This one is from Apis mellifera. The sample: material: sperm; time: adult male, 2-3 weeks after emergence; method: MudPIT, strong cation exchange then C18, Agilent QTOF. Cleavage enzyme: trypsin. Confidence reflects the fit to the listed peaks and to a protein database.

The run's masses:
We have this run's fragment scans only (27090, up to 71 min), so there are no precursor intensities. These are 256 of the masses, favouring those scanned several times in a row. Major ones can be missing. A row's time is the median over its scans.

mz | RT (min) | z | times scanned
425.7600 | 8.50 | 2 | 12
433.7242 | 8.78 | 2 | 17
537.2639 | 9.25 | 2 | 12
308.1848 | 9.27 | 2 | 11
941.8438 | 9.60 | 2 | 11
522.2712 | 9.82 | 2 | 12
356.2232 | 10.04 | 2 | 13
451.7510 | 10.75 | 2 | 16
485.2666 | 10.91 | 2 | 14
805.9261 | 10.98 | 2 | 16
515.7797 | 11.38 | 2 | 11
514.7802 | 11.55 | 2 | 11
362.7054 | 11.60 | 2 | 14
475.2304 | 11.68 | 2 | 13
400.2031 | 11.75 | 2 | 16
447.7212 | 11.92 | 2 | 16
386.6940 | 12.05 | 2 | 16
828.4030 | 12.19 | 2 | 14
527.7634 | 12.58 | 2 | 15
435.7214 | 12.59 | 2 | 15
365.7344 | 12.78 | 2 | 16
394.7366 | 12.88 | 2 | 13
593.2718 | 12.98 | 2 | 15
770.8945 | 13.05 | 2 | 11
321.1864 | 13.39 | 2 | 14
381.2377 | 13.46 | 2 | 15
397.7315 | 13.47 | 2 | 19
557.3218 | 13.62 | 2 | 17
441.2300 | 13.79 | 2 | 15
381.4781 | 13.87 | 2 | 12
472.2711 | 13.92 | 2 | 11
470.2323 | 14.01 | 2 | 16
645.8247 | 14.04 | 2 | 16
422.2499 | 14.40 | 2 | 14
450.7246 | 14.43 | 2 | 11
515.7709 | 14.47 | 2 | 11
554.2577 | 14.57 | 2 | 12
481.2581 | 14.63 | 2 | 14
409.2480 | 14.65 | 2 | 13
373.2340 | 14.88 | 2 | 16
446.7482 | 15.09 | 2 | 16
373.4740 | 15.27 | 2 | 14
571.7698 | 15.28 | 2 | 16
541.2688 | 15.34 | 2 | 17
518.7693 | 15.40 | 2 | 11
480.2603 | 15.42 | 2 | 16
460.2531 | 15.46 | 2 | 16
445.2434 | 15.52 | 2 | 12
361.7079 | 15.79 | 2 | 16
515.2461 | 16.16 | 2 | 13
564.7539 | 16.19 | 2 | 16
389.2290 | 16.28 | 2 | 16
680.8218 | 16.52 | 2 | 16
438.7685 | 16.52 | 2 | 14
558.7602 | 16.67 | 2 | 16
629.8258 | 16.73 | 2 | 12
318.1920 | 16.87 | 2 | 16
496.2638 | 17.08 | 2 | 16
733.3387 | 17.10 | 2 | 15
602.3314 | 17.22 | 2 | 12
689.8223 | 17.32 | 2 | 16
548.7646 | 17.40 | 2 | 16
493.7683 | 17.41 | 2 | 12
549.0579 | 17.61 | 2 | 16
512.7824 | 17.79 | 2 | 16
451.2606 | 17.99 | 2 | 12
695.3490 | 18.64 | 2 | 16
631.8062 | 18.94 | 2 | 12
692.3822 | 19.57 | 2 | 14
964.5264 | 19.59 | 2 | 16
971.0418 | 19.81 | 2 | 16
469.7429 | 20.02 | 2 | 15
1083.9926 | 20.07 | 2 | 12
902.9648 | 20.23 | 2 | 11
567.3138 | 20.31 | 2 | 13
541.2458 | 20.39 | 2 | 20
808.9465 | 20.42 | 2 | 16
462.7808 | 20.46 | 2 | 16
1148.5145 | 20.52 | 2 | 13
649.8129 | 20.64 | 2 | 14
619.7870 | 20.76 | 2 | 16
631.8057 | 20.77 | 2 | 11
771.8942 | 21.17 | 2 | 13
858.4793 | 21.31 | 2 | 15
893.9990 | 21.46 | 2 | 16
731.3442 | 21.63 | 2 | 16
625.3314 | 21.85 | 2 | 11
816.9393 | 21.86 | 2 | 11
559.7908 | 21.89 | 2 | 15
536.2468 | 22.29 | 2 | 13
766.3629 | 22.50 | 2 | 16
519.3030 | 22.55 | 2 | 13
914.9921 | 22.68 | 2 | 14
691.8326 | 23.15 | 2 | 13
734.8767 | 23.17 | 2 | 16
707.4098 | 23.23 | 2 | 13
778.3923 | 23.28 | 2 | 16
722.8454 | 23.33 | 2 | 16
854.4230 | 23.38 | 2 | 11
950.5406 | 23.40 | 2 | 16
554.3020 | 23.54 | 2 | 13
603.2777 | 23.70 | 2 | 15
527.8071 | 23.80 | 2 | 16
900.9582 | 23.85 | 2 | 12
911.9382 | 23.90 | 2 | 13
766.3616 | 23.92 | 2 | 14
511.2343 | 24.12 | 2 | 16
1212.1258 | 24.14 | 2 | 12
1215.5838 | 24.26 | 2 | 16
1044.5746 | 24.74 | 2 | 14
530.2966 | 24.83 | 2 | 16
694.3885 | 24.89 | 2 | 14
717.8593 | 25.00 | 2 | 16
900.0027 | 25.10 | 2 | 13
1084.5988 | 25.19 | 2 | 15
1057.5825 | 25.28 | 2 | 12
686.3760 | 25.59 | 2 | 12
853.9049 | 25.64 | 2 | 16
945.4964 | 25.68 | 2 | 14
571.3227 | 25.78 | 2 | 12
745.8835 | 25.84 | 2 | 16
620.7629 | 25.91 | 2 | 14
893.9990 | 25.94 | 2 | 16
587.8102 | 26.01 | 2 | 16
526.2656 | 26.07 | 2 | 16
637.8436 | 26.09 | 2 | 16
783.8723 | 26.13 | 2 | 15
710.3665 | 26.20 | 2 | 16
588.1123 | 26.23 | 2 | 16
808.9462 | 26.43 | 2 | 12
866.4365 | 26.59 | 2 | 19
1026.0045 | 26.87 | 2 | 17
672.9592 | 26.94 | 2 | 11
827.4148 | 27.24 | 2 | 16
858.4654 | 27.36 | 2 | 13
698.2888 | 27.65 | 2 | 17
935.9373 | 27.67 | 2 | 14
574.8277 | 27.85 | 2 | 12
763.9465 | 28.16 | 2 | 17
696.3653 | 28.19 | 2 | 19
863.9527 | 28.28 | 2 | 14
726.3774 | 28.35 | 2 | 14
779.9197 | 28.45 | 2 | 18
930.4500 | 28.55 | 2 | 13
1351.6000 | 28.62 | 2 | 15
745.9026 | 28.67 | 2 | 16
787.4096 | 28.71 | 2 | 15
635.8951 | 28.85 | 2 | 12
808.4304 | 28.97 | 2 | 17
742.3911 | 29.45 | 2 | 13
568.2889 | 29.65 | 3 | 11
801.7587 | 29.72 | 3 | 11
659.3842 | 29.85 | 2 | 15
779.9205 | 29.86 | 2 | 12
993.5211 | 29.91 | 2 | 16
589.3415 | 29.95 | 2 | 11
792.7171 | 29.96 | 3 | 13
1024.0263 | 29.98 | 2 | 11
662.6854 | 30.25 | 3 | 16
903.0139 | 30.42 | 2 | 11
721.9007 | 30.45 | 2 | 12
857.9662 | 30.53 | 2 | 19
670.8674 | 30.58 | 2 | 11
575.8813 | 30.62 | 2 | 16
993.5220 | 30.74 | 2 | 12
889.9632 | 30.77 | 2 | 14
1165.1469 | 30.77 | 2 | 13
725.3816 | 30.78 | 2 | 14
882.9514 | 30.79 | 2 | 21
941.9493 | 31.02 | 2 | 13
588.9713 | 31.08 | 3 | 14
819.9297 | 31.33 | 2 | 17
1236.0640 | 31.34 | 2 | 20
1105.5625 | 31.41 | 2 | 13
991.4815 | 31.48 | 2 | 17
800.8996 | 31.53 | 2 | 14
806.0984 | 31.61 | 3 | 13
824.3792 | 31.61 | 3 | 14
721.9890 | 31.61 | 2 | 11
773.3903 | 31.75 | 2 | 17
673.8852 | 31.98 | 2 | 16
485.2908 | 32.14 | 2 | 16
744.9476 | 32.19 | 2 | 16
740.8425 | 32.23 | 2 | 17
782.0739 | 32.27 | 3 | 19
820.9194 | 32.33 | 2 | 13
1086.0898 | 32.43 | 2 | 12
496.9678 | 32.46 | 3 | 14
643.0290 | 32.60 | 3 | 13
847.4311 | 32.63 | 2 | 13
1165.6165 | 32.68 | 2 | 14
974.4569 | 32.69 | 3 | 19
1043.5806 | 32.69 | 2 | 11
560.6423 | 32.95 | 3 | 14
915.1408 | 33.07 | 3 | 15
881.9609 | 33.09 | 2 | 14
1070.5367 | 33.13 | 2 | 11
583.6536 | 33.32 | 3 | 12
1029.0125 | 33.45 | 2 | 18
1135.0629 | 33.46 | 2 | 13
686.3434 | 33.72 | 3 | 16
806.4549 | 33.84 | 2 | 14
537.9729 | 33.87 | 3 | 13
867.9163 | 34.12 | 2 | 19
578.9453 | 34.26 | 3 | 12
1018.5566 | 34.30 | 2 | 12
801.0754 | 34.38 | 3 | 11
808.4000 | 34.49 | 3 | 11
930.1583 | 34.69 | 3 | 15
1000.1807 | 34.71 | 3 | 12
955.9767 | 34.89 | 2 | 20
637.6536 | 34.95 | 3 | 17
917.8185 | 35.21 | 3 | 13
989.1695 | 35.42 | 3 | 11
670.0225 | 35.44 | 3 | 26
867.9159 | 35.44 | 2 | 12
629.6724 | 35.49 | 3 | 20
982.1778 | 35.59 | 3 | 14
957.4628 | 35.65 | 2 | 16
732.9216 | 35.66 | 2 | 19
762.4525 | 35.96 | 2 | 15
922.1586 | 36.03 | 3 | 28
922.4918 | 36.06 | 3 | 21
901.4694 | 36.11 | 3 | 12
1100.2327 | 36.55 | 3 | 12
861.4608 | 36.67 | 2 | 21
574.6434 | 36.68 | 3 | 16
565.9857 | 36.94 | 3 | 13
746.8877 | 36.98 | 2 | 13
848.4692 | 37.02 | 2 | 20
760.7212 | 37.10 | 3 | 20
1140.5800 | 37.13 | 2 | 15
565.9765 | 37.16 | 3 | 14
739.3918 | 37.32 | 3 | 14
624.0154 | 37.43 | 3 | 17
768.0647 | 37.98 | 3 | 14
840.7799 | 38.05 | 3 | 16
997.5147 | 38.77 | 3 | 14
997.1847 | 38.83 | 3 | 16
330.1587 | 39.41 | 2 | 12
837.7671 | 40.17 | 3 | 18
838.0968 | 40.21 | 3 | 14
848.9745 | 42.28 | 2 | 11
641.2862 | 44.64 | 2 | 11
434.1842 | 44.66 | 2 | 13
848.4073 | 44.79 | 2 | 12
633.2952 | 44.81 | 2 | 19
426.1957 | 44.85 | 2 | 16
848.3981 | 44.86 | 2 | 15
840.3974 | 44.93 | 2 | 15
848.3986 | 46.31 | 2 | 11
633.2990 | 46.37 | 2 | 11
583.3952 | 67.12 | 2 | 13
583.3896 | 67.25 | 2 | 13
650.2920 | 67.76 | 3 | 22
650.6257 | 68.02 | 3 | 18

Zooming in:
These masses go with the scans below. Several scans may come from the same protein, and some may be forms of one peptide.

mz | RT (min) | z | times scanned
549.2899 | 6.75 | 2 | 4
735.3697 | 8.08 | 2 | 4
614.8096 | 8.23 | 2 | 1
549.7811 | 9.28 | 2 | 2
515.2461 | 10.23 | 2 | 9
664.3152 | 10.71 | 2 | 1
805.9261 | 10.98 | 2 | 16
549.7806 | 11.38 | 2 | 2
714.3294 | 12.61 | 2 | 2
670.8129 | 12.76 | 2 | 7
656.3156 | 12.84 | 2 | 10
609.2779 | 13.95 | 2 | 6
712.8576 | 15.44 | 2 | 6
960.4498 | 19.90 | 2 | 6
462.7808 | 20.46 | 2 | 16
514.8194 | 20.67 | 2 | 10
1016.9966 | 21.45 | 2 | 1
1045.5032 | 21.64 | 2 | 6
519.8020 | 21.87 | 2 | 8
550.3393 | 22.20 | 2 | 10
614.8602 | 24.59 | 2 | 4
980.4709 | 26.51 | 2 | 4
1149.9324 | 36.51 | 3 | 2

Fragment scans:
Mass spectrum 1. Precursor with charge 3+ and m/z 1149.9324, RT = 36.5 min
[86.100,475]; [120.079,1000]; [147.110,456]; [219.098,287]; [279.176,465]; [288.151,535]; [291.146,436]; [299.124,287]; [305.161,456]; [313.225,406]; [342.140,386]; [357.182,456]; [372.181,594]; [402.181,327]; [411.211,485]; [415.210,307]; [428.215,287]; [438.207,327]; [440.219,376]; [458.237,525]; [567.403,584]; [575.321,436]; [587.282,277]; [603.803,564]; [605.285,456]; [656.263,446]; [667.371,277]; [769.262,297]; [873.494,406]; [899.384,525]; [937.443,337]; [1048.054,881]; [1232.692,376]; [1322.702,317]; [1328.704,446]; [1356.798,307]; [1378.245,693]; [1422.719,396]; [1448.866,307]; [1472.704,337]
Fragment ions:
147.110  y1 +K
575.321  y5
1356.798  y12
1328.704  y25^2
1378.245  y26^2 +V
605.285  b6
279.176  y5-H2O^2
415.210  b4-H2O
587.282  b6-H2O
288.151  internal TSV
372.181  internal NKE
428.215  internal EALN
120.079  imm. F
Peptide call: FGLDATSVGDEGGFAPNILDNKEALNLIIDSIK as its M+1 isotope (low, 50%) or something else (low, 50%)

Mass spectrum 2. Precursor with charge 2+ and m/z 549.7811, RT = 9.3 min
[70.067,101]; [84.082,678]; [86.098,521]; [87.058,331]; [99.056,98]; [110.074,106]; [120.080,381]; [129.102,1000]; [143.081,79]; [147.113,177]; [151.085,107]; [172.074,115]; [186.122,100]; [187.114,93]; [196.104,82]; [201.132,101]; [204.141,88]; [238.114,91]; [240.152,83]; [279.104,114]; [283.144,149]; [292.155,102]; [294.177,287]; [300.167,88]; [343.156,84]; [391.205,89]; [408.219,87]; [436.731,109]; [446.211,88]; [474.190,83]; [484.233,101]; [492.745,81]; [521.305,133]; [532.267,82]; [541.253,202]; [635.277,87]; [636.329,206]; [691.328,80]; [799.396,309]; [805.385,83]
Fragment ions:
147.113  y1 +K
294.177  y2 +F
408.219  y3 +N
521.305  y4 +L
636.329  y5 +D
799.396  y6 +Y
492.745  y8^2 +GK
172.074  b2 +NG
300.167  b3 +K
691.328  b6 +YDL
805.385  b7 +N
129.102  y1-H2O
391.205  y3-NH3
484.233  y8-NH3^2
283.144  b3-NH3
446.211  b4-NH3
87.058  a1
541.253  p-NH3^2
186.122  internal GK
343.156  internal DLN
84.082  imm. K-NH3
86.098  imm. L/I
120.080  imm. F
Peptide call: NGKYDLNFK (very high, 99%)

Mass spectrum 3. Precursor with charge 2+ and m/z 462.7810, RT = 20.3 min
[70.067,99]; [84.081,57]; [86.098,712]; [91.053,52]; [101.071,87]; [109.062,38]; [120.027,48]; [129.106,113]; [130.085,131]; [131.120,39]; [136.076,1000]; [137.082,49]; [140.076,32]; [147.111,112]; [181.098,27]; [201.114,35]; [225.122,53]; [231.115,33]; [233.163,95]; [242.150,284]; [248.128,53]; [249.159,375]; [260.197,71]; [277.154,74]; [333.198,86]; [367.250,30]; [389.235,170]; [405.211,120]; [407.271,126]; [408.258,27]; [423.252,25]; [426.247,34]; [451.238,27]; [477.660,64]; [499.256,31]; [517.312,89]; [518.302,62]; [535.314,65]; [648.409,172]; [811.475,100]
Fragment ions:
147.111  y1 +K
260.197  y2 +I
407.271  y3 +F
535.314  y4 +Q
648.409  y5 +L
811.475  y6 +Y
277.154  b2 +LY
518.302  b4 +LQ
130.085  y1-NH3
517.312  y4-H2O
249.159  a2
242.150  internal LQ
405.211  internal YLQ
84.081  imm. K-NH3
86.098  imm. L/I
101.071  imm. Q
136.076  imm. Y
137.082  imm. Y 13C
Peptide call: LYLQFIK (very high, 99%)

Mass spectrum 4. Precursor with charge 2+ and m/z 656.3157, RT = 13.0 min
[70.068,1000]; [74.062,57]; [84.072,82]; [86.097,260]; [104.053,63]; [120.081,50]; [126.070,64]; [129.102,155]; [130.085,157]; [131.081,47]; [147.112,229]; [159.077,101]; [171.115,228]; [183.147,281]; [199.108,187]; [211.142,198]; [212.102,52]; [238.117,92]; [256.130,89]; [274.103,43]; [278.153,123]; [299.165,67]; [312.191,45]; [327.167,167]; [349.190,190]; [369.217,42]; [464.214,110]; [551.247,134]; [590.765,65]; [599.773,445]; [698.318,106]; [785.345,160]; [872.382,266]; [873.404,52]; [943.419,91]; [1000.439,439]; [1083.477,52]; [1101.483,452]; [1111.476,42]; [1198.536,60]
Fragment ions:
147.112  y1 +K
278.153  y2 +M
349.190  y3 +A
464.214  y4 +D
551.247  y5 +S
698.318  y6 +F
785.345  y7 +S
872.382  y8 +S
943.419  y9 +A
1000.439  y10 +G
1101.483  y11 +T
1198.536  y12 +P
599.773  y12^2
211.142  b2 +LP
312.191  b3 +T
369.217  b4 +G
129.102  y1-H2O
130.085  y1-NH3
1083.477  y11-H2O
590.765  y12-H2O^2
183.147  a2
131.081  internal TG-CO
159.077  internal TG
171.115  internal PT-CO
199.108  internal PT
238.117  internal PTG-H2O
256.130  internal PTG
274.103  internal SDA
327.167  internal PTGA
74.062  imm. T
86.097  imm. L/I
104.053  imm. M
120.081  imm. F
Peptide call: LPTGASSFSDAMK (very high, 99%)

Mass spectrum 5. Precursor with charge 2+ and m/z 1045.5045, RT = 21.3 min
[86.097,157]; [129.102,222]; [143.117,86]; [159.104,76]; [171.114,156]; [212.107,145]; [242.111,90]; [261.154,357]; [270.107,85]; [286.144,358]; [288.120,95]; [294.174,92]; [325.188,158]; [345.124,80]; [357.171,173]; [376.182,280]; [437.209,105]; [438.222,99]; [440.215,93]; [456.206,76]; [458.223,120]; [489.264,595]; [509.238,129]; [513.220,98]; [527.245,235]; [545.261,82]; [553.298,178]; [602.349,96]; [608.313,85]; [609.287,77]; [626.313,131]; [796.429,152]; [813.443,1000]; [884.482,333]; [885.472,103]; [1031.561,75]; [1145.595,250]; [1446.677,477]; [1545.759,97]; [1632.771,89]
Fragment ions:
261.154  y2 +NK
376.182  y3 +D
489.264  y4 +L
602.349  y5 +I
813.443  y7 +PN
884.482  y8 +A
1031.561  y9 +F
1145.595  y11 +GG
1446.677  y14 +GDE
1545.759  y15 +V
1632.771  y16 +S
171.114  b2 +GL
286.144  b3 +D
357.171  b4 +A
458.223  b5 +T
545.261  b6 +S
129.102  y1-H2O
796.429  y7-NH3
440.215  b5-H2O
527.245  b6-H2O
626.313  b7-H2O
143.117  a2
270.107  internal DAT-H2O
288.120  internal DAT
325.188  internal PNI
553.298  internal PNILD
86.097  imm. L/I
885.472  y8 13C
Peptide call: GLDATSVGDEGGFAPNILDNK (very high, 99%)

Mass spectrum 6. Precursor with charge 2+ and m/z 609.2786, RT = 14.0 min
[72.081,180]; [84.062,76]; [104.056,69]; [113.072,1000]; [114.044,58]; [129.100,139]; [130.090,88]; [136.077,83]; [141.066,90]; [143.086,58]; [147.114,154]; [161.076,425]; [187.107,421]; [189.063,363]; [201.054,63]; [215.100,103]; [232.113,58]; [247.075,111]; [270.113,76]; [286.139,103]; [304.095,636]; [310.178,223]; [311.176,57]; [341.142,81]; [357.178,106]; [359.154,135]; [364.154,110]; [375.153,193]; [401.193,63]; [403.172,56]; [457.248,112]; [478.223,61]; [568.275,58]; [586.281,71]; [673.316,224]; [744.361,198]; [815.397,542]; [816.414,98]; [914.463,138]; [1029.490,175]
Fragment ions:
147.114  y1 +K
310.178  y2 +Y
457.248  y3 +F
586.281  y4 +E
673.316  y5 +S
744.361  y6 +A
815.397  y7 +A
914.463  y8 +V
1029.490  y9 +D
189.063  b2 +GM
304.095  b3 +D
403.172  b4 +V
129.100  y1-H2O
130.090  y1-NH3
568.275  y4-H2O
161.076  a2
187.107  internal DV-CO
215.100  internal DV
247.075  internal MD
286.139  internal DVA
357.178  internal DVAA
359.154  internal AASE
364.154  internal SEF
72.081  imm. V
136.077  imm. Y
311.176  y2 13C
Peptide call: GMDVAASEFYK (very high, 99%)

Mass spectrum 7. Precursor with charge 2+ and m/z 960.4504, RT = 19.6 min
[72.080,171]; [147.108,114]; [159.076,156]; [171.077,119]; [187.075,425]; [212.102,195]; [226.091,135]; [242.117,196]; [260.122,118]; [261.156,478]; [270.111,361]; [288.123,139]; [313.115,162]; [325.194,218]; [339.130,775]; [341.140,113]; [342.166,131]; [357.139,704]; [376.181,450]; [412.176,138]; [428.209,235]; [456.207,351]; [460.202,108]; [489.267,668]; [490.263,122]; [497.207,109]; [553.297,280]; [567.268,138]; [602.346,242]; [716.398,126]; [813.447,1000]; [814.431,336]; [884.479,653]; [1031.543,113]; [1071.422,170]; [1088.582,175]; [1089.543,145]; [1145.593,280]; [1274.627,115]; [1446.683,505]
Compared with scan 5, the neutral mass is about 170.11 Da lighter. Shared peaks include scan 5's y3, y4, y5, y7, y8, y9, y11 and y14. Shifted by that mass: scan 5's b5 to 288.123 (b3 here).
Fragment ions:
147.108  y1 +K
261.156  y2 +N
376.181  y3 +D
489.267  y4 +L
602.346  y5 +I
716.398  y6 +N
813.447  y7 +P
884.479  y8 +A
1031.543  y9 +F
1088.582  y10 +G
1145.593  y11 +G
1274.627  y12 +E
1446.683  y14 +GD
187.075  b2 +DA
288.123  b3 +T
270.111  b3-H2O
357.139  b4-H2O
456.207  b5-H2O
159.076  a2
260.122  a3
212.102  internal PN
553.297  internal PNILD
72.080  imm. V
490.263  y4 13C
Peptide call: DATSVGDEGGFAPNILDNK (very high, 99%)

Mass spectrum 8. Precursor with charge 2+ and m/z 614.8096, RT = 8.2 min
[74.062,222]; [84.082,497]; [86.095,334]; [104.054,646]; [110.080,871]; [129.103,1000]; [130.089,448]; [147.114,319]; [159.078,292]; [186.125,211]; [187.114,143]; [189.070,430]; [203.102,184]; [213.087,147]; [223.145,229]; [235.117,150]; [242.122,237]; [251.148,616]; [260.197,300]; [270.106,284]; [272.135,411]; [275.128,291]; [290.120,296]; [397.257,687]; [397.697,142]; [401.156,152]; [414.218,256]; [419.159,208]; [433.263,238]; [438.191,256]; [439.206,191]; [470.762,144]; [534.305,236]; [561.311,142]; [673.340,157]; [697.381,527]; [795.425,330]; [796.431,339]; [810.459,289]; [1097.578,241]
Fragment ions:
147.114  y1 +K
260.197  y2 +L
397.257  y3 +H
534.305  y4 +H
697.381  y5 +Y
810.459  y6 +I
1097.578  y9 +GTE
189.070  b2 +MG
290.120  b3 +T
419.159  b4 +E
129.103  y1-H2O
130.089  y1-NH3
401.156  b4-H2O
414.218  internal IYH
438.191  internal YHH
74.062  imm. T
84.082  imm. K-NH3
86.095  imm. L/I
104.054  imm. M
Peptide call: MGTEIYHHLK (very high, 99%)

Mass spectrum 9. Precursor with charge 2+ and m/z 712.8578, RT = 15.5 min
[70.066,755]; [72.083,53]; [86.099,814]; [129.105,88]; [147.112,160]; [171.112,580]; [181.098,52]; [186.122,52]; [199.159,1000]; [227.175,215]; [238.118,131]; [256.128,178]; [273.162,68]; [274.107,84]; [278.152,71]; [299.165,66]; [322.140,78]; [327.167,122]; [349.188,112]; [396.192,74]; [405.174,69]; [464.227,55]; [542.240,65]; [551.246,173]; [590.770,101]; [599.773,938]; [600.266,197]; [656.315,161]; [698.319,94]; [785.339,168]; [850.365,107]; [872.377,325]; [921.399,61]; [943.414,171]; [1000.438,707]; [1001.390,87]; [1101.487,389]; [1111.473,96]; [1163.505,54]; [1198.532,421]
Compared with scan 4, the neutral mass is about 113.08 Da heavier. The peaks in common include that scan's y6, y7, y8, y9, y10, y11, y12 and y12^2.
Fragment ions:
147.112  y1 +K
278.152  y2 +M
349.188  y3 +A
551.246  y5 +SD
698.319  y6 +F
785.339  y7 +S
872.377  y8 +S
943.414  y9 +A
1000.438  y10 +G
1101.487  y11 +T
1198.532  y12 +P
599.773  y12^2
656.315  y13^2 +L
227.175  b2 +IL
129.105  y1-H2O
542.240  y11-H2O^2
590.770  y12-H2O^2
238.118  internal PTG-H2O
256.128  internal PTG
274.107  internal SDA
322.140  internal SSF
327.167  internal PTGA
70.066  imm. P
600.266  y12^2 13C
Peptide call: ILPTGASSFSDAMK (very high, 99%)

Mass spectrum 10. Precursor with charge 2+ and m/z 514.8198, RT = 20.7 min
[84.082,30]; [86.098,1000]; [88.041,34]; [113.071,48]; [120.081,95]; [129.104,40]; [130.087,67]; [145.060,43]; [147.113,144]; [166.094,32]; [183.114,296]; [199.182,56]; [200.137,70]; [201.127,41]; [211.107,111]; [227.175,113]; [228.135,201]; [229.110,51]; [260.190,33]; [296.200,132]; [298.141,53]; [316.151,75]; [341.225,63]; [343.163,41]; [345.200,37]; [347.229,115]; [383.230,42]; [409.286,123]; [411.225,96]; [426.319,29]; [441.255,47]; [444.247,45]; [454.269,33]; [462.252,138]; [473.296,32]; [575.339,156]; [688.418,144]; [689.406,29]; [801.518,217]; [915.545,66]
Fragment ions:
147.113  y1 +K
260.190  y2 +I
347.229  y3 +S
462.252  y4 +D
575.339  y5 +I
688.418  y6 +I
801.518  y7 +L
915.545  y8 +N
228.135  b2 +LN
341.225  b3 +L
129.104  y1-H2O
130.087  y1-NH3
444.247  y4-H2O
211.107  b2-NH3
200.137  a2
183.114  internal SI-H2O
199.182  internal LI-CO
201.127  internal SI
227.175  internal LI
298.141  internal IDS-H2O
316.151  internal IDS
84.082  imm. K-NH3
86.098  imm. L/I
88.041  imm. D
Peptide call: LNLIIDSIK (very high, 99%)

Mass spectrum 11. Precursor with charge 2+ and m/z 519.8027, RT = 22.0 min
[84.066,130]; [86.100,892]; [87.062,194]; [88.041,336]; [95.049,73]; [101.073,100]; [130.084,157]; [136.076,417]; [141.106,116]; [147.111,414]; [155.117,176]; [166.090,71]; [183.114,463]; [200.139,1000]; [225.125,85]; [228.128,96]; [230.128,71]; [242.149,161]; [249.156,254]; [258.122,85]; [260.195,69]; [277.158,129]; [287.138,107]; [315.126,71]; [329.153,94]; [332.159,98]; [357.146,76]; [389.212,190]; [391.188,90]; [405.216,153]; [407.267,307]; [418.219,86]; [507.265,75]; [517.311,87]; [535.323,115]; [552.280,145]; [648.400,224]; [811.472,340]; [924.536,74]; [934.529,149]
Compared with scan 3, this peptide measures about 114.04 Da heavier. Shared peaks include scan 3's y1, y2, y3, y4, y5 and y6. Moved by the same mass: scan 3's b2 to 391.188 (b3 here).
Fragment ions:
147.111  y1 +K
260.195  y2 +I
407.267  y3 +F
535.323  y4 +Q
648.400  y5 +L
811.472  y6 +Y
924.536  y7 +L
228.128  b2 +NL
391.188  b3 +Y
130.084  y1-NH3
517.311  y4-H2O
200.139  a2
242.149  internal LQ
389.212  internal LQF
552.280  internal YLQF
101.073  imm. Q
136.076  imm. Y
Peptide call: NLYLQFIK (very high, 99%)

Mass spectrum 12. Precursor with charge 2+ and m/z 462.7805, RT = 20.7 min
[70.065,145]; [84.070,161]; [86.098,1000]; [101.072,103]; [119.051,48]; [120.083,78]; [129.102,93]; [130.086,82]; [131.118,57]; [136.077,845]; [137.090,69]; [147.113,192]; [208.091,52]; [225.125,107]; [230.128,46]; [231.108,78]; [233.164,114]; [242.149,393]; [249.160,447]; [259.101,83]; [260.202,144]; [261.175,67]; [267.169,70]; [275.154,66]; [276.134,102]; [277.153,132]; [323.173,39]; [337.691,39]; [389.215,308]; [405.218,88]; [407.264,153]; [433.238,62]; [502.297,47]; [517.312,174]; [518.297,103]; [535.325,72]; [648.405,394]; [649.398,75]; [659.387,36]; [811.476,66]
Same precursor as scan 3 and at about the same time. Shared peaks include that scan's b2, b4, y1, y2, y3, y4, y5 and y6.
Fragment ions:
147.113  y1 +K
260.202  y2 +I
407.264  y3 +F
535.325  y4 +Q
648.405  y5 +L
811.476  y6 +Y
277.153  b2 +LY
518.297  b4 +LQ
129.102  y1-H2O
130.086  y1-NH3
517.312  y4-H2O
249.160  a2
242.149  internal LQ
276.134  internal QF
389.215  internal LQF
405.218  internal YLQ
502.297  internal LQFI
86.098  imm. L/I
101.072  imm. Q
120.083  imm. F
136.077  imm. Y
649.398  y5 13C
Peptide call: LYLQFIK (very high, 99%)

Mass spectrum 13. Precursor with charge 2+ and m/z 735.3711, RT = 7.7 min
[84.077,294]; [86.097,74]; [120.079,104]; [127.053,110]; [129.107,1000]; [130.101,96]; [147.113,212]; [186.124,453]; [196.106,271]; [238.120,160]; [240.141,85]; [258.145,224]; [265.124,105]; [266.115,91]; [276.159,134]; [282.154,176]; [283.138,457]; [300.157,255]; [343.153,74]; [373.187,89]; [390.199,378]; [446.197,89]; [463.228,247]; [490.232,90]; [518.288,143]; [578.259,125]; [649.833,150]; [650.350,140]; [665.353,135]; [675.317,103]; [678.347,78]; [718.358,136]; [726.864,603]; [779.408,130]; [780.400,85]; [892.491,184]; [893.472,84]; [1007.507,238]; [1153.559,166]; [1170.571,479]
Relative to scan 2, the neutral mass is about 371.18 Da heavier. Shared peaks include scan 2's y1. Shifted by that mass: scan 2's y2 to 665.353 (y5 here), y3 to 779.408 (y6 here), y4 to 892.491 (y7 here), y5 to 1007.507 (y8 here), y6 to 1170.571 (y9 here).
Fragment ions:
147.113  y1 +K
276.159  y2 +E
390.199  y3 +N
518.288  y4 +K
665.353  y5 +F
779.408  y6 +N
892.491  y7 +L
1007.507  y8 +D
1170.571  y9 +Y
649.833  y10^2 +K
678.347  y11^2 +G
300.157  b3 +NGK
463.228  b4 +Y
578.259  b5 +D
258.145  y2-H2O
373.187  y3-NH3
1153.559  y9-NH3
282.154  b3-H2O
283.138  b3-NH3
446.197  b4-NH3
726.864  p-NH3^2
186.124  internal GK
490.232  internal DLNF
86.097  imm. L/I
120.079  imm. F
780.400  y6 13C
Peptide call: NGKYDLNFKNEK (very high, 99%)

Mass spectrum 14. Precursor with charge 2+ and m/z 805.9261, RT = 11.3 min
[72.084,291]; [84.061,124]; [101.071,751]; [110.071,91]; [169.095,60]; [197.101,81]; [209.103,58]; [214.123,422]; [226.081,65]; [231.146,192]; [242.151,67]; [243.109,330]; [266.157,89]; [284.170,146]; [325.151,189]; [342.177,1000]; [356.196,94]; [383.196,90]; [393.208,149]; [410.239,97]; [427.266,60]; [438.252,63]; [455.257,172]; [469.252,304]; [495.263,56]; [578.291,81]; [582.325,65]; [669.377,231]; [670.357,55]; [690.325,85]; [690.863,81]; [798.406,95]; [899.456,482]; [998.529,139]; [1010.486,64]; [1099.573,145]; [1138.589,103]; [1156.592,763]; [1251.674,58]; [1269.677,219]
Fragment ions:
284.170  y2 +HK
469.252  y4 +NA
582.325  y5 +I
669.377  y6 +S
798.406  y7 +E
899.456  y8 +T
998.529  y9 +V
1099.573  y10 +T
1156.592  y11 +G
1269.677  y12 +I
214.123  b2 +VN
342.177  b3 +Q
455.257  b4 +I
266.157  y2-H2O
1138.589  y11-H2O
1251.674  y12-H2O
690.863  y13-NH3^2
325.151  b3-NH3
495.263  b5-NH3
427.266  a4
209.103  internal AH
242.151  internal QI
243.109  internal NQ
356.196  internal NQI
72.084  imm. V
101.071  imm. Q
110.071  imm. H
Peptide call: VNQIGTVTESINAHK (very high, 99%)

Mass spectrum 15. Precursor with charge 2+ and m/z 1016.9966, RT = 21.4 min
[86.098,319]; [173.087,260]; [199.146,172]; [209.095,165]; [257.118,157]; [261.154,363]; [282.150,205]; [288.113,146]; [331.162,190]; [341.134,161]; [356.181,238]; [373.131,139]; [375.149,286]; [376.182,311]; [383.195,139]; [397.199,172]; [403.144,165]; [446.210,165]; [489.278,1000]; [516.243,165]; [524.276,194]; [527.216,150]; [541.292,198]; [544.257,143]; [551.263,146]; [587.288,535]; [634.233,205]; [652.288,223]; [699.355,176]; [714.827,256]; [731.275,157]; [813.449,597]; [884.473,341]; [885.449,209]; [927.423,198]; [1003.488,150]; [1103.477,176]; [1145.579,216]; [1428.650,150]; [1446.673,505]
Against scan 5, this peptide measures about 57.02 Da lighter. Recurring here: scan 5's y2, y3, y7, y8, y11 and y14.
Fragment ions:
261.154  y2 +NK
376.182  y3 +D
489.278  y4 +L
813.449  y7 +PNI
884.473  y8 +A
1145.579  y11 +GGF
1446.673  y14 +GDE
587.288  b6
699.355  y6-NH3
1428.650  y14-H2O
714.827  y14-H2O^2
282.150  b3-H2O
383.195  b4-H2O
927.423  b10-H2O
173.087  internal AT
288.113  internal DAT
375.149  internal DATS
86.098  imm. L/I
Peptide call: LDATSVGDEGGFAPNILDNK (high, 90%)

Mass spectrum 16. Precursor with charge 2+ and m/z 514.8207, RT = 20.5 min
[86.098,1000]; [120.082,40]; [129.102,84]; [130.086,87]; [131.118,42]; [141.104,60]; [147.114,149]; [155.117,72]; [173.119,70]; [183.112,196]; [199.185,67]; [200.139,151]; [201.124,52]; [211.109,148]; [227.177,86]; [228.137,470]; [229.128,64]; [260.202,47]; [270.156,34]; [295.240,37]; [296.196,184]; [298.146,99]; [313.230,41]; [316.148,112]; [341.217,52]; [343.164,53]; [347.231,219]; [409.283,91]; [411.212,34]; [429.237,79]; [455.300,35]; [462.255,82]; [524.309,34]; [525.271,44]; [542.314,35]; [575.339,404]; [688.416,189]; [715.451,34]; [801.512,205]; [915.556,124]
The same precursor as scan 10 and at about the same time. The peaks in common include that scan's b3, y1, y3, y4, y5, y6, y7 and y8.
Fragment ions:
147.114  y1 +K
260.202  y2 +I
347.231  y3 +S
462.255  y4 +D
575.339  y5 +I
688.416  y6 +I
801.512  y7 +L
915.556  y8 +N
228.137  b2 +LN
341.217  b3 +L
129.102  y1-H2O
130.086  y1-NH3
211.109  b2-NH3
200.139  a2
313.230  a3
183.112  internal SI-H2O
199.185  internal LI-CO
201.124  internal SI
227.177  internal LI
298.146  internal IDS-H2O
316.148  internal IDS
429.237  internal IIDS
86.098  imm. L/I
Peptide call: LNLIIDSIK (very high, 99%)

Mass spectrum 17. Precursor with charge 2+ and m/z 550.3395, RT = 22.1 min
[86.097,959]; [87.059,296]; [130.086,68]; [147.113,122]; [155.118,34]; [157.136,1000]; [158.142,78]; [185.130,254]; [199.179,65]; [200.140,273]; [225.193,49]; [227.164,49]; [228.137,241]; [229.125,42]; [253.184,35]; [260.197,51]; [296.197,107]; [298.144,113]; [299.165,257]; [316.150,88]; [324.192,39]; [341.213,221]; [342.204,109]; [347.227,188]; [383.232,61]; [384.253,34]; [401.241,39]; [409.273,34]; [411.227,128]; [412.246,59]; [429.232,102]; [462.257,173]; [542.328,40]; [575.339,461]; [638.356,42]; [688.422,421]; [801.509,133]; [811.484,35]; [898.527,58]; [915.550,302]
Compared with scan 16, this peptide measures about 71.04 Da heavier. Recurring here: that scan's y1, y2, y3, y4, y5, y6, y7 and y8. Shifted by that mass: scan 16's b3 to 412.246 (b4 here).
Fragment ions:
147.113  y1 +K
260.197  y2 +I
347.227  y3 +S
462.257  y4 +D
575.339  y5 +I
688.422  y6 +I
801.509  y7 +L
915.550  y8 +N
185.130  b2 +AL
299.165  b3 +N
412.246  b4 +L
130.086  y1-NH3
898.527  y8-NH3
157.136  a2
200.140  internal LN-CO
228.137  internal LN
298.144  internal IDS-H2O
316.150  internal IDS
341.213  internal LNL
342.204  internal IID
429.232  internal IIDS
86.097  imm. L/I
158.142  a2 13C
Peptide call: ALNLIIDSIK (very high, 99%)

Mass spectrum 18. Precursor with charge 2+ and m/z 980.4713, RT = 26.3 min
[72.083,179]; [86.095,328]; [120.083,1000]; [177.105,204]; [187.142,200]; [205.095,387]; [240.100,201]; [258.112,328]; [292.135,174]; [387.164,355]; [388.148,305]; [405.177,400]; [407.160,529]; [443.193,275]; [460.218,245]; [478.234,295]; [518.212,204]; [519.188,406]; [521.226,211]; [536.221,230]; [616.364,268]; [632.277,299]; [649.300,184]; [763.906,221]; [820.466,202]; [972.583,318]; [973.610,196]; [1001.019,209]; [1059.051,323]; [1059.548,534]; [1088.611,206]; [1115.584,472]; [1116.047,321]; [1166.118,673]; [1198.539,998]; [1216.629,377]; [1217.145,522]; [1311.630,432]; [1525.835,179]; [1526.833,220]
Fragment ions:
1198.539  y12
1311.630  y13 +L
258.112  b2 +QE
405.177  b3 +F
536.221  b4 +M
649.300  b5 +I
240.100  b2-H2O
387.164  b3-H2O
388.148  b3-NH3
518.212  b4-H2O
519.188  b4-NH3
632.277  b5-NH3
86.095  imm. L/I
120.083  imm. F
Peptide call: QEFMILPTGASSFSDAMK (high, 90%)

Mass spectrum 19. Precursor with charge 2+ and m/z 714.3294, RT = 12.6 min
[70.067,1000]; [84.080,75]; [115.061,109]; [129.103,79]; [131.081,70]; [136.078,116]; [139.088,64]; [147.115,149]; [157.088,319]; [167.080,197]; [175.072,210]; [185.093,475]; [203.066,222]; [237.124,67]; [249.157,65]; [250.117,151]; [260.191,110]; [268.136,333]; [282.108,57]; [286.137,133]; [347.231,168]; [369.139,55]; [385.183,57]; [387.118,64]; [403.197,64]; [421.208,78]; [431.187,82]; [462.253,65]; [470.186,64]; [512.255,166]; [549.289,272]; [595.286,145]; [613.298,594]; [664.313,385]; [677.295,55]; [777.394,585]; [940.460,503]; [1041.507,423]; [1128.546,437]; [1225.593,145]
Fragment ions:
147.115  y1 +K
260.191  y2 +L
347.231  y3 +S
462.253  y4 +D
549.289  y5 +S
664.313  y6 +D
777.394  y7 +L
940.460  y8 +Y
1041.507  y9 +T
1128.546  y10 +S
1225.593  y11 +P
613.298  y11^2
203.066  b2 +SD
129.103  y1-H2O
512.255  y9-H2O^2
282.108  b3-H2O
369.139  b4-H2O
470.186  b5-H2O
175.072  a2
167.080  internal PS-H2O
185.093  internal PS
286.137  internal PST
70.067  imm. P
84.080  imm. K-NH3
136.078  imm. Y
Peptide call: SDPSTYLDSDSLK (very high, 99%)

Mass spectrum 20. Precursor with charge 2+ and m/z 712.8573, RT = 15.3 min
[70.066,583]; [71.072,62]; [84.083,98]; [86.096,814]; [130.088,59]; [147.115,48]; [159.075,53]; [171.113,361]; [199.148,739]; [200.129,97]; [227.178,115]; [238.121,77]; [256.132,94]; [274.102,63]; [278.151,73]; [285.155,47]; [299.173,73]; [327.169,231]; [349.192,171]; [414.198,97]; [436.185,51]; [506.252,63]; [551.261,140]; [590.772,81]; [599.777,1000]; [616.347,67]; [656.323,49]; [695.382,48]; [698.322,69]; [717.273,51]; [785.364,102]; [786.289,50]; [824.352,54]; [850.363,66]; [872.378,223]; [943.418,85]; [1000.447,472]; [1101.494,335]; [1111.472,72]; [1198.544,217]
The same precursor as scan 9 and at about the same time. Shared peaks include scan 9's y6, y8, y9, y10, y11, y12, y12^2 and y13^2.
Fragment ions:
147.115  y1 +K
278.151  y2 +M
349.192  y3 +A
551.261  y5 +SD
698.322  y6 +F
785.364  y7 +S
872.378  y8 +S
943.418  y9 +A
1000.447  y10 +G
1101.494  y11 +T
1198.544  y12 +P
599.777  y12^2
656.323  y13^2 +L
227.178  b2 +IL
130.088  y1-NH3
590.772  y12-H2O^2
159.075  internal TG
238.121  internal PTG-H2O
256.132  internal PTG
274.102  internal SDA
327.169  internal PTGA
414.198  internal PTGAS
70.066  imm. P
84.083  imm. K-NH3
86.096  imm. L/I
Peptide call: ILPTGASSFSDAMK (very high, 99%)

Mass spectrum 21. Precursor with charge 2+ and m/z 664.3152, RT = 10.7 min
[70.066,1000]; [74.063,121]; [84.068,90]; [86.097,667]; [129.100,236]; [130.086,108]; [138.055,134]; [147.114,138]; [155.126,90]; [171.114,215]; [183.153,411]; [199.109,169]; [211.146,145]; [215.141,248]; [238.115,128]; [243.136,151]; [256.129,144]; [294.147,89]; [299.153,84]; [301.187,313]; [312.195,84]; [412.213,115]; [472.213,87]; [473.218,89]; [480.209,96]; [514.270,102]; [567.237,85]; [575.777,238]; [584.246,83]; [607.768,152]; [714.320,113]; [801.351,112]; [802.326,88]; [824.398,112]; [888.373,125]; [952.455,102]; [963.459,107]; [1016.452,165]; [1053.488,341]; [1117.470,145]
Compared with scan 4, the neutral mass is about 16.00 Da heavier. The peaks in common include that scan's b2, b3 and y1. Shifted by that mass: that scan's y2 to 294.147, y4 to 480.209, y5 to 567.237, y6 to 714.320, y7 to 801.351.
Fragment ions:
147.114  y1 +K
294.147  y2 +M(+15.99)
480.209  y4 +DA
567.237  y5 +S
714.320  y6 +F
801.351  y7 +S
888.373  y8 +S
1016.452  y10 +GA
1117.470  y11 +T
607.768  y12^2 +P
211.146  b2 +LP
312.195  b3 +T
963.459  b10
129.100  y1-H2O
130.086  y1-NH3
301.187  y3-CH4SO
952.455  y10-CH4SO
1053.488  y11-CH4SO
575.777  y12-CH4SO^2
183.153  a2
171.114  internal PT-CO
199.109  internal PT
256.129  internal PTG
70.066  imm. P
86.097  imm. L/I
Peptide call: LPTGASSFSDAM(+15.99)K (very high, 99%)

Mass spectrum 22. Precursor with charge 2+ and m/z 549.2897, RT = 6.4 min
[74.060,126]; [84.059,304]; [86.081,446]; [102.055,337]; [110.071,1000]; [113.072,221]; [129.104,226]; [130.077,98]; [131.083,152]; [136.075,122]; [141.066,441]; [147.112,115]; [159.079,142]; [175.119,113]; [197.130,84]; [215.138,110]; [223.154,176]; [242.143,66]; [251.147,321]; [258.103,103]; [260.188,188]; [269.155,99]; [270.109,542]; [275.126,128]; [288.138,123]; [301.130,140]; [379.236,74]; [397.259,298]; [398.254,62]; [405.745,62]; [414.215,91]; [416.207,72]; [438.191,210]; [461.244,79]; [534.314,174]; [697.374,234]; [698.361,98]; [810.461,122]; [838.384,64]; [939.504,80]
Compared with scan 8, this peptide measures about 131.04 Da lighter. Recurring here: scan 8's y1, y3, y4, y5 and y6. Moved by the same mass: that scan's b3 to 159.079 (b2 here).
Fragment ions:
147.112  y1 +K
397.259  y3 +HL
534.314  y4 +H
697.374  y5 +Y
810.461  y6 +I
405.745  y6^2
939.504  y7 +E
159.079  b2 +GT
838.384  b7
129.104  y1-H2O
461.244  y7-H2O^2
141.066  b2-H2O
270.109  b3-H2O
131.083  a2
223.154  internal HL-CO
251.147  internal HL
275.126  internal HH
301.130  internal YH
414.215  internal IYH
438.191  internal YHH
74.060  imm. T
102.055  imm. E
110.071  imm. H
136.075  imm. Y
Peptide call: GTEIYHHLK (very high, 99%)

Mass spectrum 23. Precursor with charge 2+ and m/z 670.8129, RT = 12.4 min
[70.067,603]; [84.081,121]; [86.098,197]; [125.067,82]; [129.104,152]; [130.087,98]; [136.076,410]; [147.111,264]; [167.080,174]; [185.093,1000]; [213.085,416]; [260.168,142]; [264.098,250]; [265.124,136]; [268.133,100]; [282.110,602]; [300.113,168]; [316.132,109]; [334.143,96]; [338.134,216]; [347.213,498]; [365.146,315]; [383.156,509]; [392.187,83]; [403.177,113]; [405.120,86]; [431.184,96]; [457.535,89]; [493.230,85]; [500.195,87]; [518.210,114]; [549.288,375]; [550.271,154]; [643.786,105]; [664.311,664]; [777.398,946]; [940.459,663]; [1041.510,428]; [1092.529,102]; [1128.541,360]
Relative to scan 19, the neutral mass is about 87.03 Da lighter. The peaks in common include scan 19's y1, y5, y6, y7, y8, y9 and y10.
Fragment ions:
147.111  y1 +K
549.288  y5
664.311  y6 +D
777.398  y7 +L
940.459  y8 +Y
1041.510  y9 +T
1128.541  y10 +S
213.085  b2 +DP
300.113  b3 +S
129.104  y1-H2O
130.087  y1-NH3
282.110  b3-H2O
383.156  b4-H2O
185.093  a2
392.187  internal YLD
403.177  internal SDSL
405.120  internal DSDS
493.230  internal TYLD
70.067  imm. P
84.081  imm. K-NH3
86.098  imm. L/I
136.076  imm. Y
Peptide call: DPSTYLDSDSLK (very high, 99%)

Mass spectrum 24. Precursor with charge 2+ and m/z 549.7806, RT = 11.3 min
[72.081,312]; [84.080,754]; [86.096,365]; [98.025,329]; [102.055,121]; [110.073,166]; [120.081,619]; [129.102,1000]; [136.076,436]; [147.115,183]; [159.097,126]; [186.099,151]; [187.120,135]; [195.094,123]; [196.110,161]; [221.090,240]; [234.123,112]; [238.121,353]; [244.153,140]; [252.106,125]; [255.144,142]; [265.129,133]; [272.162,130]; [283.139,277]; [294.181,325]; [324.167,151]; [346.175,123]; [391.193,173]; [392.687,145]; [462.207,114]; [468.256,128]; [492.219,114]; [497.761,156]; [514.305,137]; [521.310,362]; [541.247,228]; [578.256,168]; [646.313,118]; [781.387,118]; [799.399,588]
Same precursor as scan 2, but 2 min later. Recurring here: that scan's y1, y2, y4 and y6.
Fragment ions:
147.115  y1 +K
294.181  y2 +F
521.310  y4 +LN
799.399  y6 +YD
578.256  b5
346.175  b6^2 +L
129.102  y1-H2O
781.387  y6-H2O
283.139  b3-NH3
84.080  imm. K-NH3
86.096  imm. L/I
120.081  imm. F
136.076  imm. Y
Peptide call: NGKYDLNFK (very high, 99%)

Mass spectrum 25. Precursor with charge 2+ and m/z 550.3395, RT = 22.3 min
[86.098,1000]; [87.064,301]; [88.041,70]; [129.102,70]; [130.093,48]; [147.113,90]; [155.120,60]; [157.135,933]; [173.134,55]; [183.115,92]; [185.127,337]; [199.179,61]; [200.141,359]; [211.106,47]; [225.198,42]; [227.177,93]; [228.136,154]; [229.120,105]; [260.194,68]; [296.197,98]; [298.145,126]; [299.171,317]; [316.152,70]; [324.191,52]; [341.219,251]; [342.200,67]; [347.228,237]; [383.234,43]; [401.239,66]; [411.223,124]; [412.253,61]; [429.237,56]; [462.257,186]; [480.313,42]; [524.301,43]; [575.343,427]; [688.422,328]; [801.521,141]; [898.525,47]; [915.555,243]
The same precursor as scan 17 and at about the same time. The peaks in common include that scan's y1, y2, y3, y4, y5, y6, y7 and y8.
Fragment ions:
147.113  y1 +K
260.194  y2 +I
347.228  y3 +S
462.257  y4 +D
575.343  y5 +I
688.422  y6 +I
801.521  y7 +L
915.555  y8 +N
185.127  b2 +AL
299.171  b3 +N
412.253  b4 +L
129.102  y1-H2O
898.525  y8-NH3
157.135  a2
199.179  internal LI-CO
200.141  internal LN-CO
227.177  internal LI
228.136  internal LN
229.120  internal ID
316.152  internal IDS
341.219  internal LNL
342.200  internal IID
429.237  internal IIDS
86.098  imm. L/I
88.041  imm. D
Peptide call: ALNLIIDSIK (very high, 99%)

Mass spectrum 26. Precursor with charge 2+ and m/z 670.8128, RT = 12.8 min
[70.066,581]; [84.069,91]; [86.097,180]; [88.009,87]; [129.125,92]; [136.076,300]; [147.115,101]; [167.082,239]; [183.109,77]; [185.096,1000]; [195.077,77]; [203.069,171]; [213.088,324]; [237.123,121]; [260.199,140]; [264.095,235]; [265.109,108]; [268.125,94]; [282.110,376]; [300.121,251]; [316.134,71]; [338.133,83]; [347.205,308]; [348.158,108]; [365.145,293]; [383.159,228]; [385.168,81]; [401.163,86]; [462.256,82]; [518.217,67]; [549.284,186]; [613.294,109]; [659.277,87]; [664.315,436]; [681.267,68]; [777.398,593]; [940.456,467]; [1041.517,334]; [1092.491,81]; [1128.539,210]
Same precursor as scan 23 and at about the same time. The peaks in common include scan 23's b3, y1, y5, y6, y7, y8, y9 and y10.
Fragment ions:
147.115  y1 +K
260.199  y2 +L
462.256  y4 +DS
549.284  y5 +S
664.315  y6 +D
777.398  y7 +L
940.456  y8 +Y
1041.517  y9 +T
1128.539  y10 +S
613.294  y11^2 +P
213.088  b2 +DP
300.121  b3 +S
401.163  b4 +T
195.077  b2-H2O
282.110  b3-H2O
383.159  b4-H2O
185.096  a2
203.069  internal DS
70.066  imm. P
86.097  imm. L/I
136.076  imm. Y
Peptide call: DPSTYLDSDSLK (very high, 99%)

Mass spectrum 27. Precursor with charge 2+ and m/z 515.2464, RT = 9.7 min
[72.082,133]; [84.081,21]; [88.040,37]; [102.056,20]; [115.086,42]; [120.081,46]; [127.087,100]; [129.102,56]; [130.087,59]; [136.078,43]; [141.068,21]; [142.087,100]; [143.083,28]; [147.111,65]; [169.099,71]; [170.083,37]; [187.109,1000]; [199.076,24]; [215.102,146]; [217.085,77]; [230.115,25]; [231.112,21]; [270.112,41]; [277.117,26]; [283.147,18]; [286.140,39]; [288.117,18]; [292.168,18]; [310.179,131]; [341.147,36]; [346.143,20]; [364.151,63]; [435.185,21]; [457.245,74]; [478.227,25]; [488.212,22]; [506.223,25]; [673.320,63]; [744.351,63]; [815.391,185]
Relative to scan 6, the neutral mass is about 188.06 Da lighter. Recurring here: that scan's y1, y2, y3, y5, y6 and y7. Moved by the same mass: scan 6's b4 to 215.102 (b2 here).
Fragment ions:
147.111  y1 +K
310.179  y2 +Y
457.245  y3 +F
673.320  y5 +SE
744.351  y6 +A
815.391  y7 +A
215.102  b2 +DV
286.140  b3 +A
129.102  y1-H2O
130.087  y1-NH3
292.168  y2-H2O
88.040  a1
187.109  a2
115.086  internal AA-CO
143.083  internal AA
217.085  internal SE
230.115  internal AAS
270.112  internal ASE-H2O
277.117  internal EF
288.117  internal ASE
346.143  internal SEF-H2O
364.151  internal SEF
435.185  internal ASEF
72.082  imm. V
84.081  imm. K-NH3
102.056  imm. E
120.081  imm. F
136.078  imm. Y
Peptide call: DVAASEFYK (very high, 99%)

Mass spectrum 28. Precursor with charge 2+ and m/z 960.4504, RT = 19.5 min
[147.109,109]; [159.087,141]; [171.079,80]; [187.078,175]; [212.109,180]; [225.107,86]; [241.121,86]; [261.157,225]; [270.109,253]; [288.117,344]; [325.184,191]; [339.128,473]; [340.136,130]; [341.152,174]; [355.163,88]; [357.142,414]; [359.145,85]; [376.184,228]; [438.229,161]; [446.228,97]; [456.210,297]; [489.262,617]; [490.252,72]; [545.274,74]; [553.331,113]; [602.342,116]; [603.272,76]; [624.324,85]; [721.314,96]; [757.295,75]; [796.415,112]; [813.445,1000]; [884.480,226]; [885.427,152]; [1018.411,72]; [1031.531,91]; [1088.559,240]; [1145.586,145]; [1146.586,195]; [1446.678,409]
The same precursor as scan 7 and at about the same time. Shared peaks include that scan's y4, y5, y7, y8, y9, y10, y11 and y14.
Fragment ions:
147.109  y1 +K
261.157  y2 +N
376.184  y3 +D
489.262  y4 +L
602.342  y5 +I
813.445  y7 +PN
884.480  y8 +A
1031.531  y9 +F
1088.559  y10 +G
1145.586  y11 +G
1446.678  y14 +GDE
187.078  b2 +DA
288.117  b3 +T
359.145  y3-NH3
796.415  y7-NH3
270.109  b3-H2O
357.142  b4-H2O
456.210  b5-H2O
757.295  b8-H2O
1018.411  b11-H2O
325.184  internal PNI
1146.586  y11 13C
Peptide call: DATSVGDEGGFAPNILDNK (very high, 99%)

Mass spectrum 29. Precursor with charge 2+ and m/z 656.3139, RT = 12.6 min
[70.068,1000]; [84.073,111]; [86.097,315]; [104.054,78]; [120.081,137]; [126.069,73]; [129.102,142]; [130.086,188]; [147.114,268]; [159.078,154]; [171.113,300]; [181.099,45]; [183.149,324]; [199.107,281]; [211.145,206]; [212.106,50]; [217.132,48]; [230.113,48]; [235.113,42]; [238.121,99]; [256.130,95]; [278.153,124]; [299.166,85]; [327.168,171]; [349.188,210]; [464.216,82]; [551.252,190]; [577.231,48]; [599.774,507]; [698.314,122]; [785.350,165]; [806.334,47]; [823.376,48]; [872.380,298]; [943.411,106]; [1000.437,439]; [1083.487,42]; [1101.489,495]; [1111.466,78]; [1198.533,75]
Same precursor as scan 4 and at about the same time. Shared peaks include that scan's y6, y7, y8, y9, y10, y11, y12 and y12^2.
Fragment ions:
147.114  y1 +K
278.153  y2 +M
349.188  y3 +A
464.216  y4 +D
551.252  y5 +S
698.314  y6 +F
785.350  y7 +S
872.380  y8 +S
943.411  y9 +A
1000.437  y10 +G
1101.489  y11 +T
1198.533  y12 +P
599.774  y12^2
211.145  b2 +LP
129.102  y1-H2O
130.086  y1-NH3
1083.487  y11-H2O
183.149  a2
159.078  internal TG
171.113  internal PT-CO
181.099  internal PT-H2O
199.107  internal PT
212.106  internal TGA-H2O
230.113  internal TGA
238.121  internal PTG-H2O
256.130  internal PTG
327.168  internal PTGA
70.068  imm. P
86.097  imm. L/I
104.054  imm. M
120.081  imm. F
Peptide call: LPTGASSFSDAMK (very high, 99%)

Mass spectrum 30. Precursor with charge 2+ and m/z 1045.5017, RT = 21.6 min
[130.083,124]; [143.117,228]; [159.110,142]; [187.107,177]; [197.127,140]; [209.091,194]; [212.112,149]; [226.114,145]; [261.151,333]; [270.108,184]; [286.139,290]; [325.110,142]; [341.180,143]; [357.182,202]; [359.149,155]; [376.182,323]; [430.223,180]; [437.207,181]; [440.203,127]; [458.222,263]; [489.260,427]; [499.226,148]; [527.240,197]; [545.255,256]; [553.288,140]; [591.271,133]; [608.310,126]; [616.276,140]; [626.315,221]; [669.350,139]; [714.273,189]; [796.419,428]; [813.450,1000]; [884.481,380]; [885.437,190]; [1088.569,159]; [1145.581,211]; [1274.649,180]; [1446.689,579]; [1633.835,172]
The same precursor as scan 5 and at about the same time. The peaks in common include that scan's b6, y2, y3, y4, y7, y8, y11 and y14.
Fragment ions:
261.151  y2 +NK
376.182  y3 +D
489.260  y4 +L
813.450  y7 +PNI
884.481  y8 +A
1088.569  y10 +GF
1145.581  y11 +G
1274.649  y12 +E
1446.689  y14 +GD
286.139  b3 +GLD
357.182  b4 +A
458.222  b5 +T
545.255  b6 +S
130.083  y1-NH3
359.149  y3-NH3
796.419  y7-NH3
440.203  b5-H2O
527.240  b6-H2O
626.315  b7-H2O
143.117  a2
430.223  a5
159.110  internal SV-CO
187.107  internal SV
553.288  internal PNILD
Peptide call: GLDATSVGDEGGFAPNILDNK (very high, 99%)

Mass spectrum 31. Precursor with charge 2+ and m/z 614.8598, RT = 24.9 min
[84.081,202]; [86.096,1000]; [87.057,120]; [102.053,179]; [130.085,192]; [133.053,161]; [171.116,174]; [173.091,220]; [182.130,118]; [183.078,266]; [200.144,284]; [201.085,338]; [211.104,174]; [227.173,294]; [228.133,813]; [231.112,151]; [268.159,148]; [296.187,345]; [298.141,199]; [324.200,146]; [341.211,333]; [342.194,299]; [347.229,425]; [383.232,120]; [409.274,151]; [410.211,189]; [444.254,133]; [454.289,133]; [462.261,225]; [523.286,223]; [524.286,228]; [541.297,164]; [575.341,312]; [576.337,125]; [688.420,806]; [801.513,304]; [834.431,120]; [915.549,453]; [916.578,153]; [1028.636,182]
Compared with scan 17, this peptide measures about 129.04 Da heavier. Recurring here: scan 17's y3, y4, y5, y6, y7 and y8. Moved by the same mass: scan 17's b4 to 541.297 (b5 here).
Fragment ions:
347.229  y3 +SIK
462.261  y4 +D
575.341  y5 +I
688.420  y6 +I
801.513  y7 +L
915.549  y8 +N
1028.636  y9 +L
201.085  b2 +EA
541.297  b5 +LNL
130.085  y1-NH3
183.078  b2-H2O
410.211  b4-H2O
523.286  b5-H2O
102.053  a1
173.091  a2
200.144  internal LN-CO
227.173  internal LI
228.133  internal LN
84.081  imm. K-NH3
86.096  imm. L/I
87.057  imm. N
576.337  y5 13C
Peptide call: EALNLIIDSIK (very high, 99%)

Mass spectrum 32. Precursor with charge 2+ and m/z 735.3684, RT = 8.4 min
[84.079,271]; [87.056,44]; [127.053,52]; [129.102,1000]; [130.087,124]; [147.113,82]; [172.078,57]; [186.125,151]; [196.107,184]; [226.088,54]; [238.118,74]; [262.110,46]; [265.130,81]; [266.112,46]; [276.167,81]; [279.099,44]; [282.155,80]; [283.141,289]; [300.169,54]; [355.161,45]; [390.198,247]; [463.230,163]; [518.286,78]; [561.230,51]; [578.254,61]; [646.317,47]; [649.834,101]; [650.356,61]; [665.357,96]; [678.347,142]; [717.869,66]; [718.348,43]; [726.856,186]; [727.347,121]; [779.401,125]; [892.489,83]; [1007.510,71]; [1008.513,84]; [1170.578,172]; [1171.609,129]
Same precursor as scan 13. Recurring here: scan 13's y4, y5, y6, y7, y8, y9, y10^2 and y11^2.
Fragment ions:
147.113  y1 +K
390.198  y3 +NE
518.286  y4 +K
665.357  y5 +F
779.401  y6 +N
892.489  y7 +L
1007.510  y8 +D
1170.578  y9 +Y
649.834  y10^2 +K
678.347  y11^2 +G
300.169  b3 +NGK
463.230  b4 +Y
578.254  b5 +D
129.102  y1-H2O
130.087  y1-NH3
282.155  b3-H2O
283.141  b3-NH3
561.230  b5-NH3
87.056  a1
726.856  p-NH3^2
186.125  internal GK
276.167  internal FK
279.099  internal YD
84.079  imm. K-NH3
727.347  p-NH3^2 13C
1008.513  y8 13C
Peptide call: NGKYDLNFKNEK (very high, 99%)

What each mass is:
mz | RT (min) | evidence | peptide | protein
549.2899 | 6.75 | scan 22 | GTEIYHHLK | Enolase (A0A7M7SRI2)
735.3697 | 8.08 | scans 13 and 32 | NGKYDLNFKNEK | Enolase (A0A7M7SRI2)
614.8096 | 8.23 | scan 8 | MGTEIYHHLK | Enolase (A0A7M7SRI2)
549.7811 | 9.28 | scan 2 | NGKYDLNFK | Enolase (A0A7M7SRI2)
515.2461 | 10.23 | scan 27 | DVAASEFYK | Enolase (A0A7M7SRI2)
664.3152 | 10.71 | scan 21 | LPTGASSFSDAM(+15.99)K | Enolase (A0A7M7SRI2)
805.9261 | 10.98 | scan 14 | VNQIGTVTESINAHK | Enolase (A0A7M7SRI2)
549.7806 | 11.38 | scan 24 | NGKYDLNFK | Enolase (A0A7M7SRI2)
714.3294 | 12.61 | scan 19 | SDPSTYLDSDSLK | Enolase (A0A7M7SRI2)
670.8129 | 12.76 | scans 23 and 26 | DPSTYLDSDSLK | Enolase (A0A7M7SRI2)
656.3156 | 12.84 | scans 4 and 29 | LPTGASSFSDAMK | Enolase (A0A7M7SRI2)
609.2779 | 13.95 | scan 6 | GMDVAASEFYK | Enolase (A0A7M7SRI2)
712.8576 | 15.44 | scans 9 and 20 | ILPTGASSFSDAMK | Enolase (A0A7M7SRI2)
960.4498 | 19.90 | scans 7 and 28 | DATSVGDEGGFAPNILDNK | Enolase (A0A7M7SRI2)
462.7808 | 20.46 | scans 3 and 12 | LYLQFIK | Enolase (A0A7M7SRI2)
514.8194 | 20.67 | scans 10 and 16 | LNLIIDSIK | Enolase (A0A7M7SRI2)
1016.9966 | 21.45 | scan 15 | LDATSVGDEGGFAPNILDNK | Enolase (A0A7M7SRI2)
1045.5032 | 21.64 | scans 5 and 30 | GLDATSVGDEGGFAPNILDNK | Enolase (A0A7M7SRI2)
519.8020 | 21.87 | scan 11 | NLYLQFIK | Enolase (A0A7M7SRI2)
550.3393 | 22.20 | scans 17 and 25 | ALNLIIDSIK | Enolase (A0A7M7SRI2)
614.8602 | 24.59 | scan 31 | EALNLIIDSIK | Enolase (A0A7M7SRI2)
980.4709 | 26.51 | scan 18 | QEFMILPTGASSFSDAMK | Enolase (A0A7M7SRI2)
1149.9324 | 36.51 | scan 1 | FGLDATSVGDEGGFAPNILDNKEALNLIIDSIK as its M+1 isotope (only a guess) | Enolase (A0A7M7SRI2), if the peptide is right

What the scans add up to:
- Scans 2, 3, 4, 5, 6, 7, 8, 9, 10, 11, 12, 13, 14, 15, 16, 17, 18, 19, 20, 21, 22, 23, 24, 25, 26, 27, 28, 29, 30, 31 and 32: 20 peptides of Enolase (LOC552678, A0A7M7SRI2). These scans cover residues 167-194, 202-233, 244-287 and 346-360 of its 435 residues. Scan 1 may belong here too.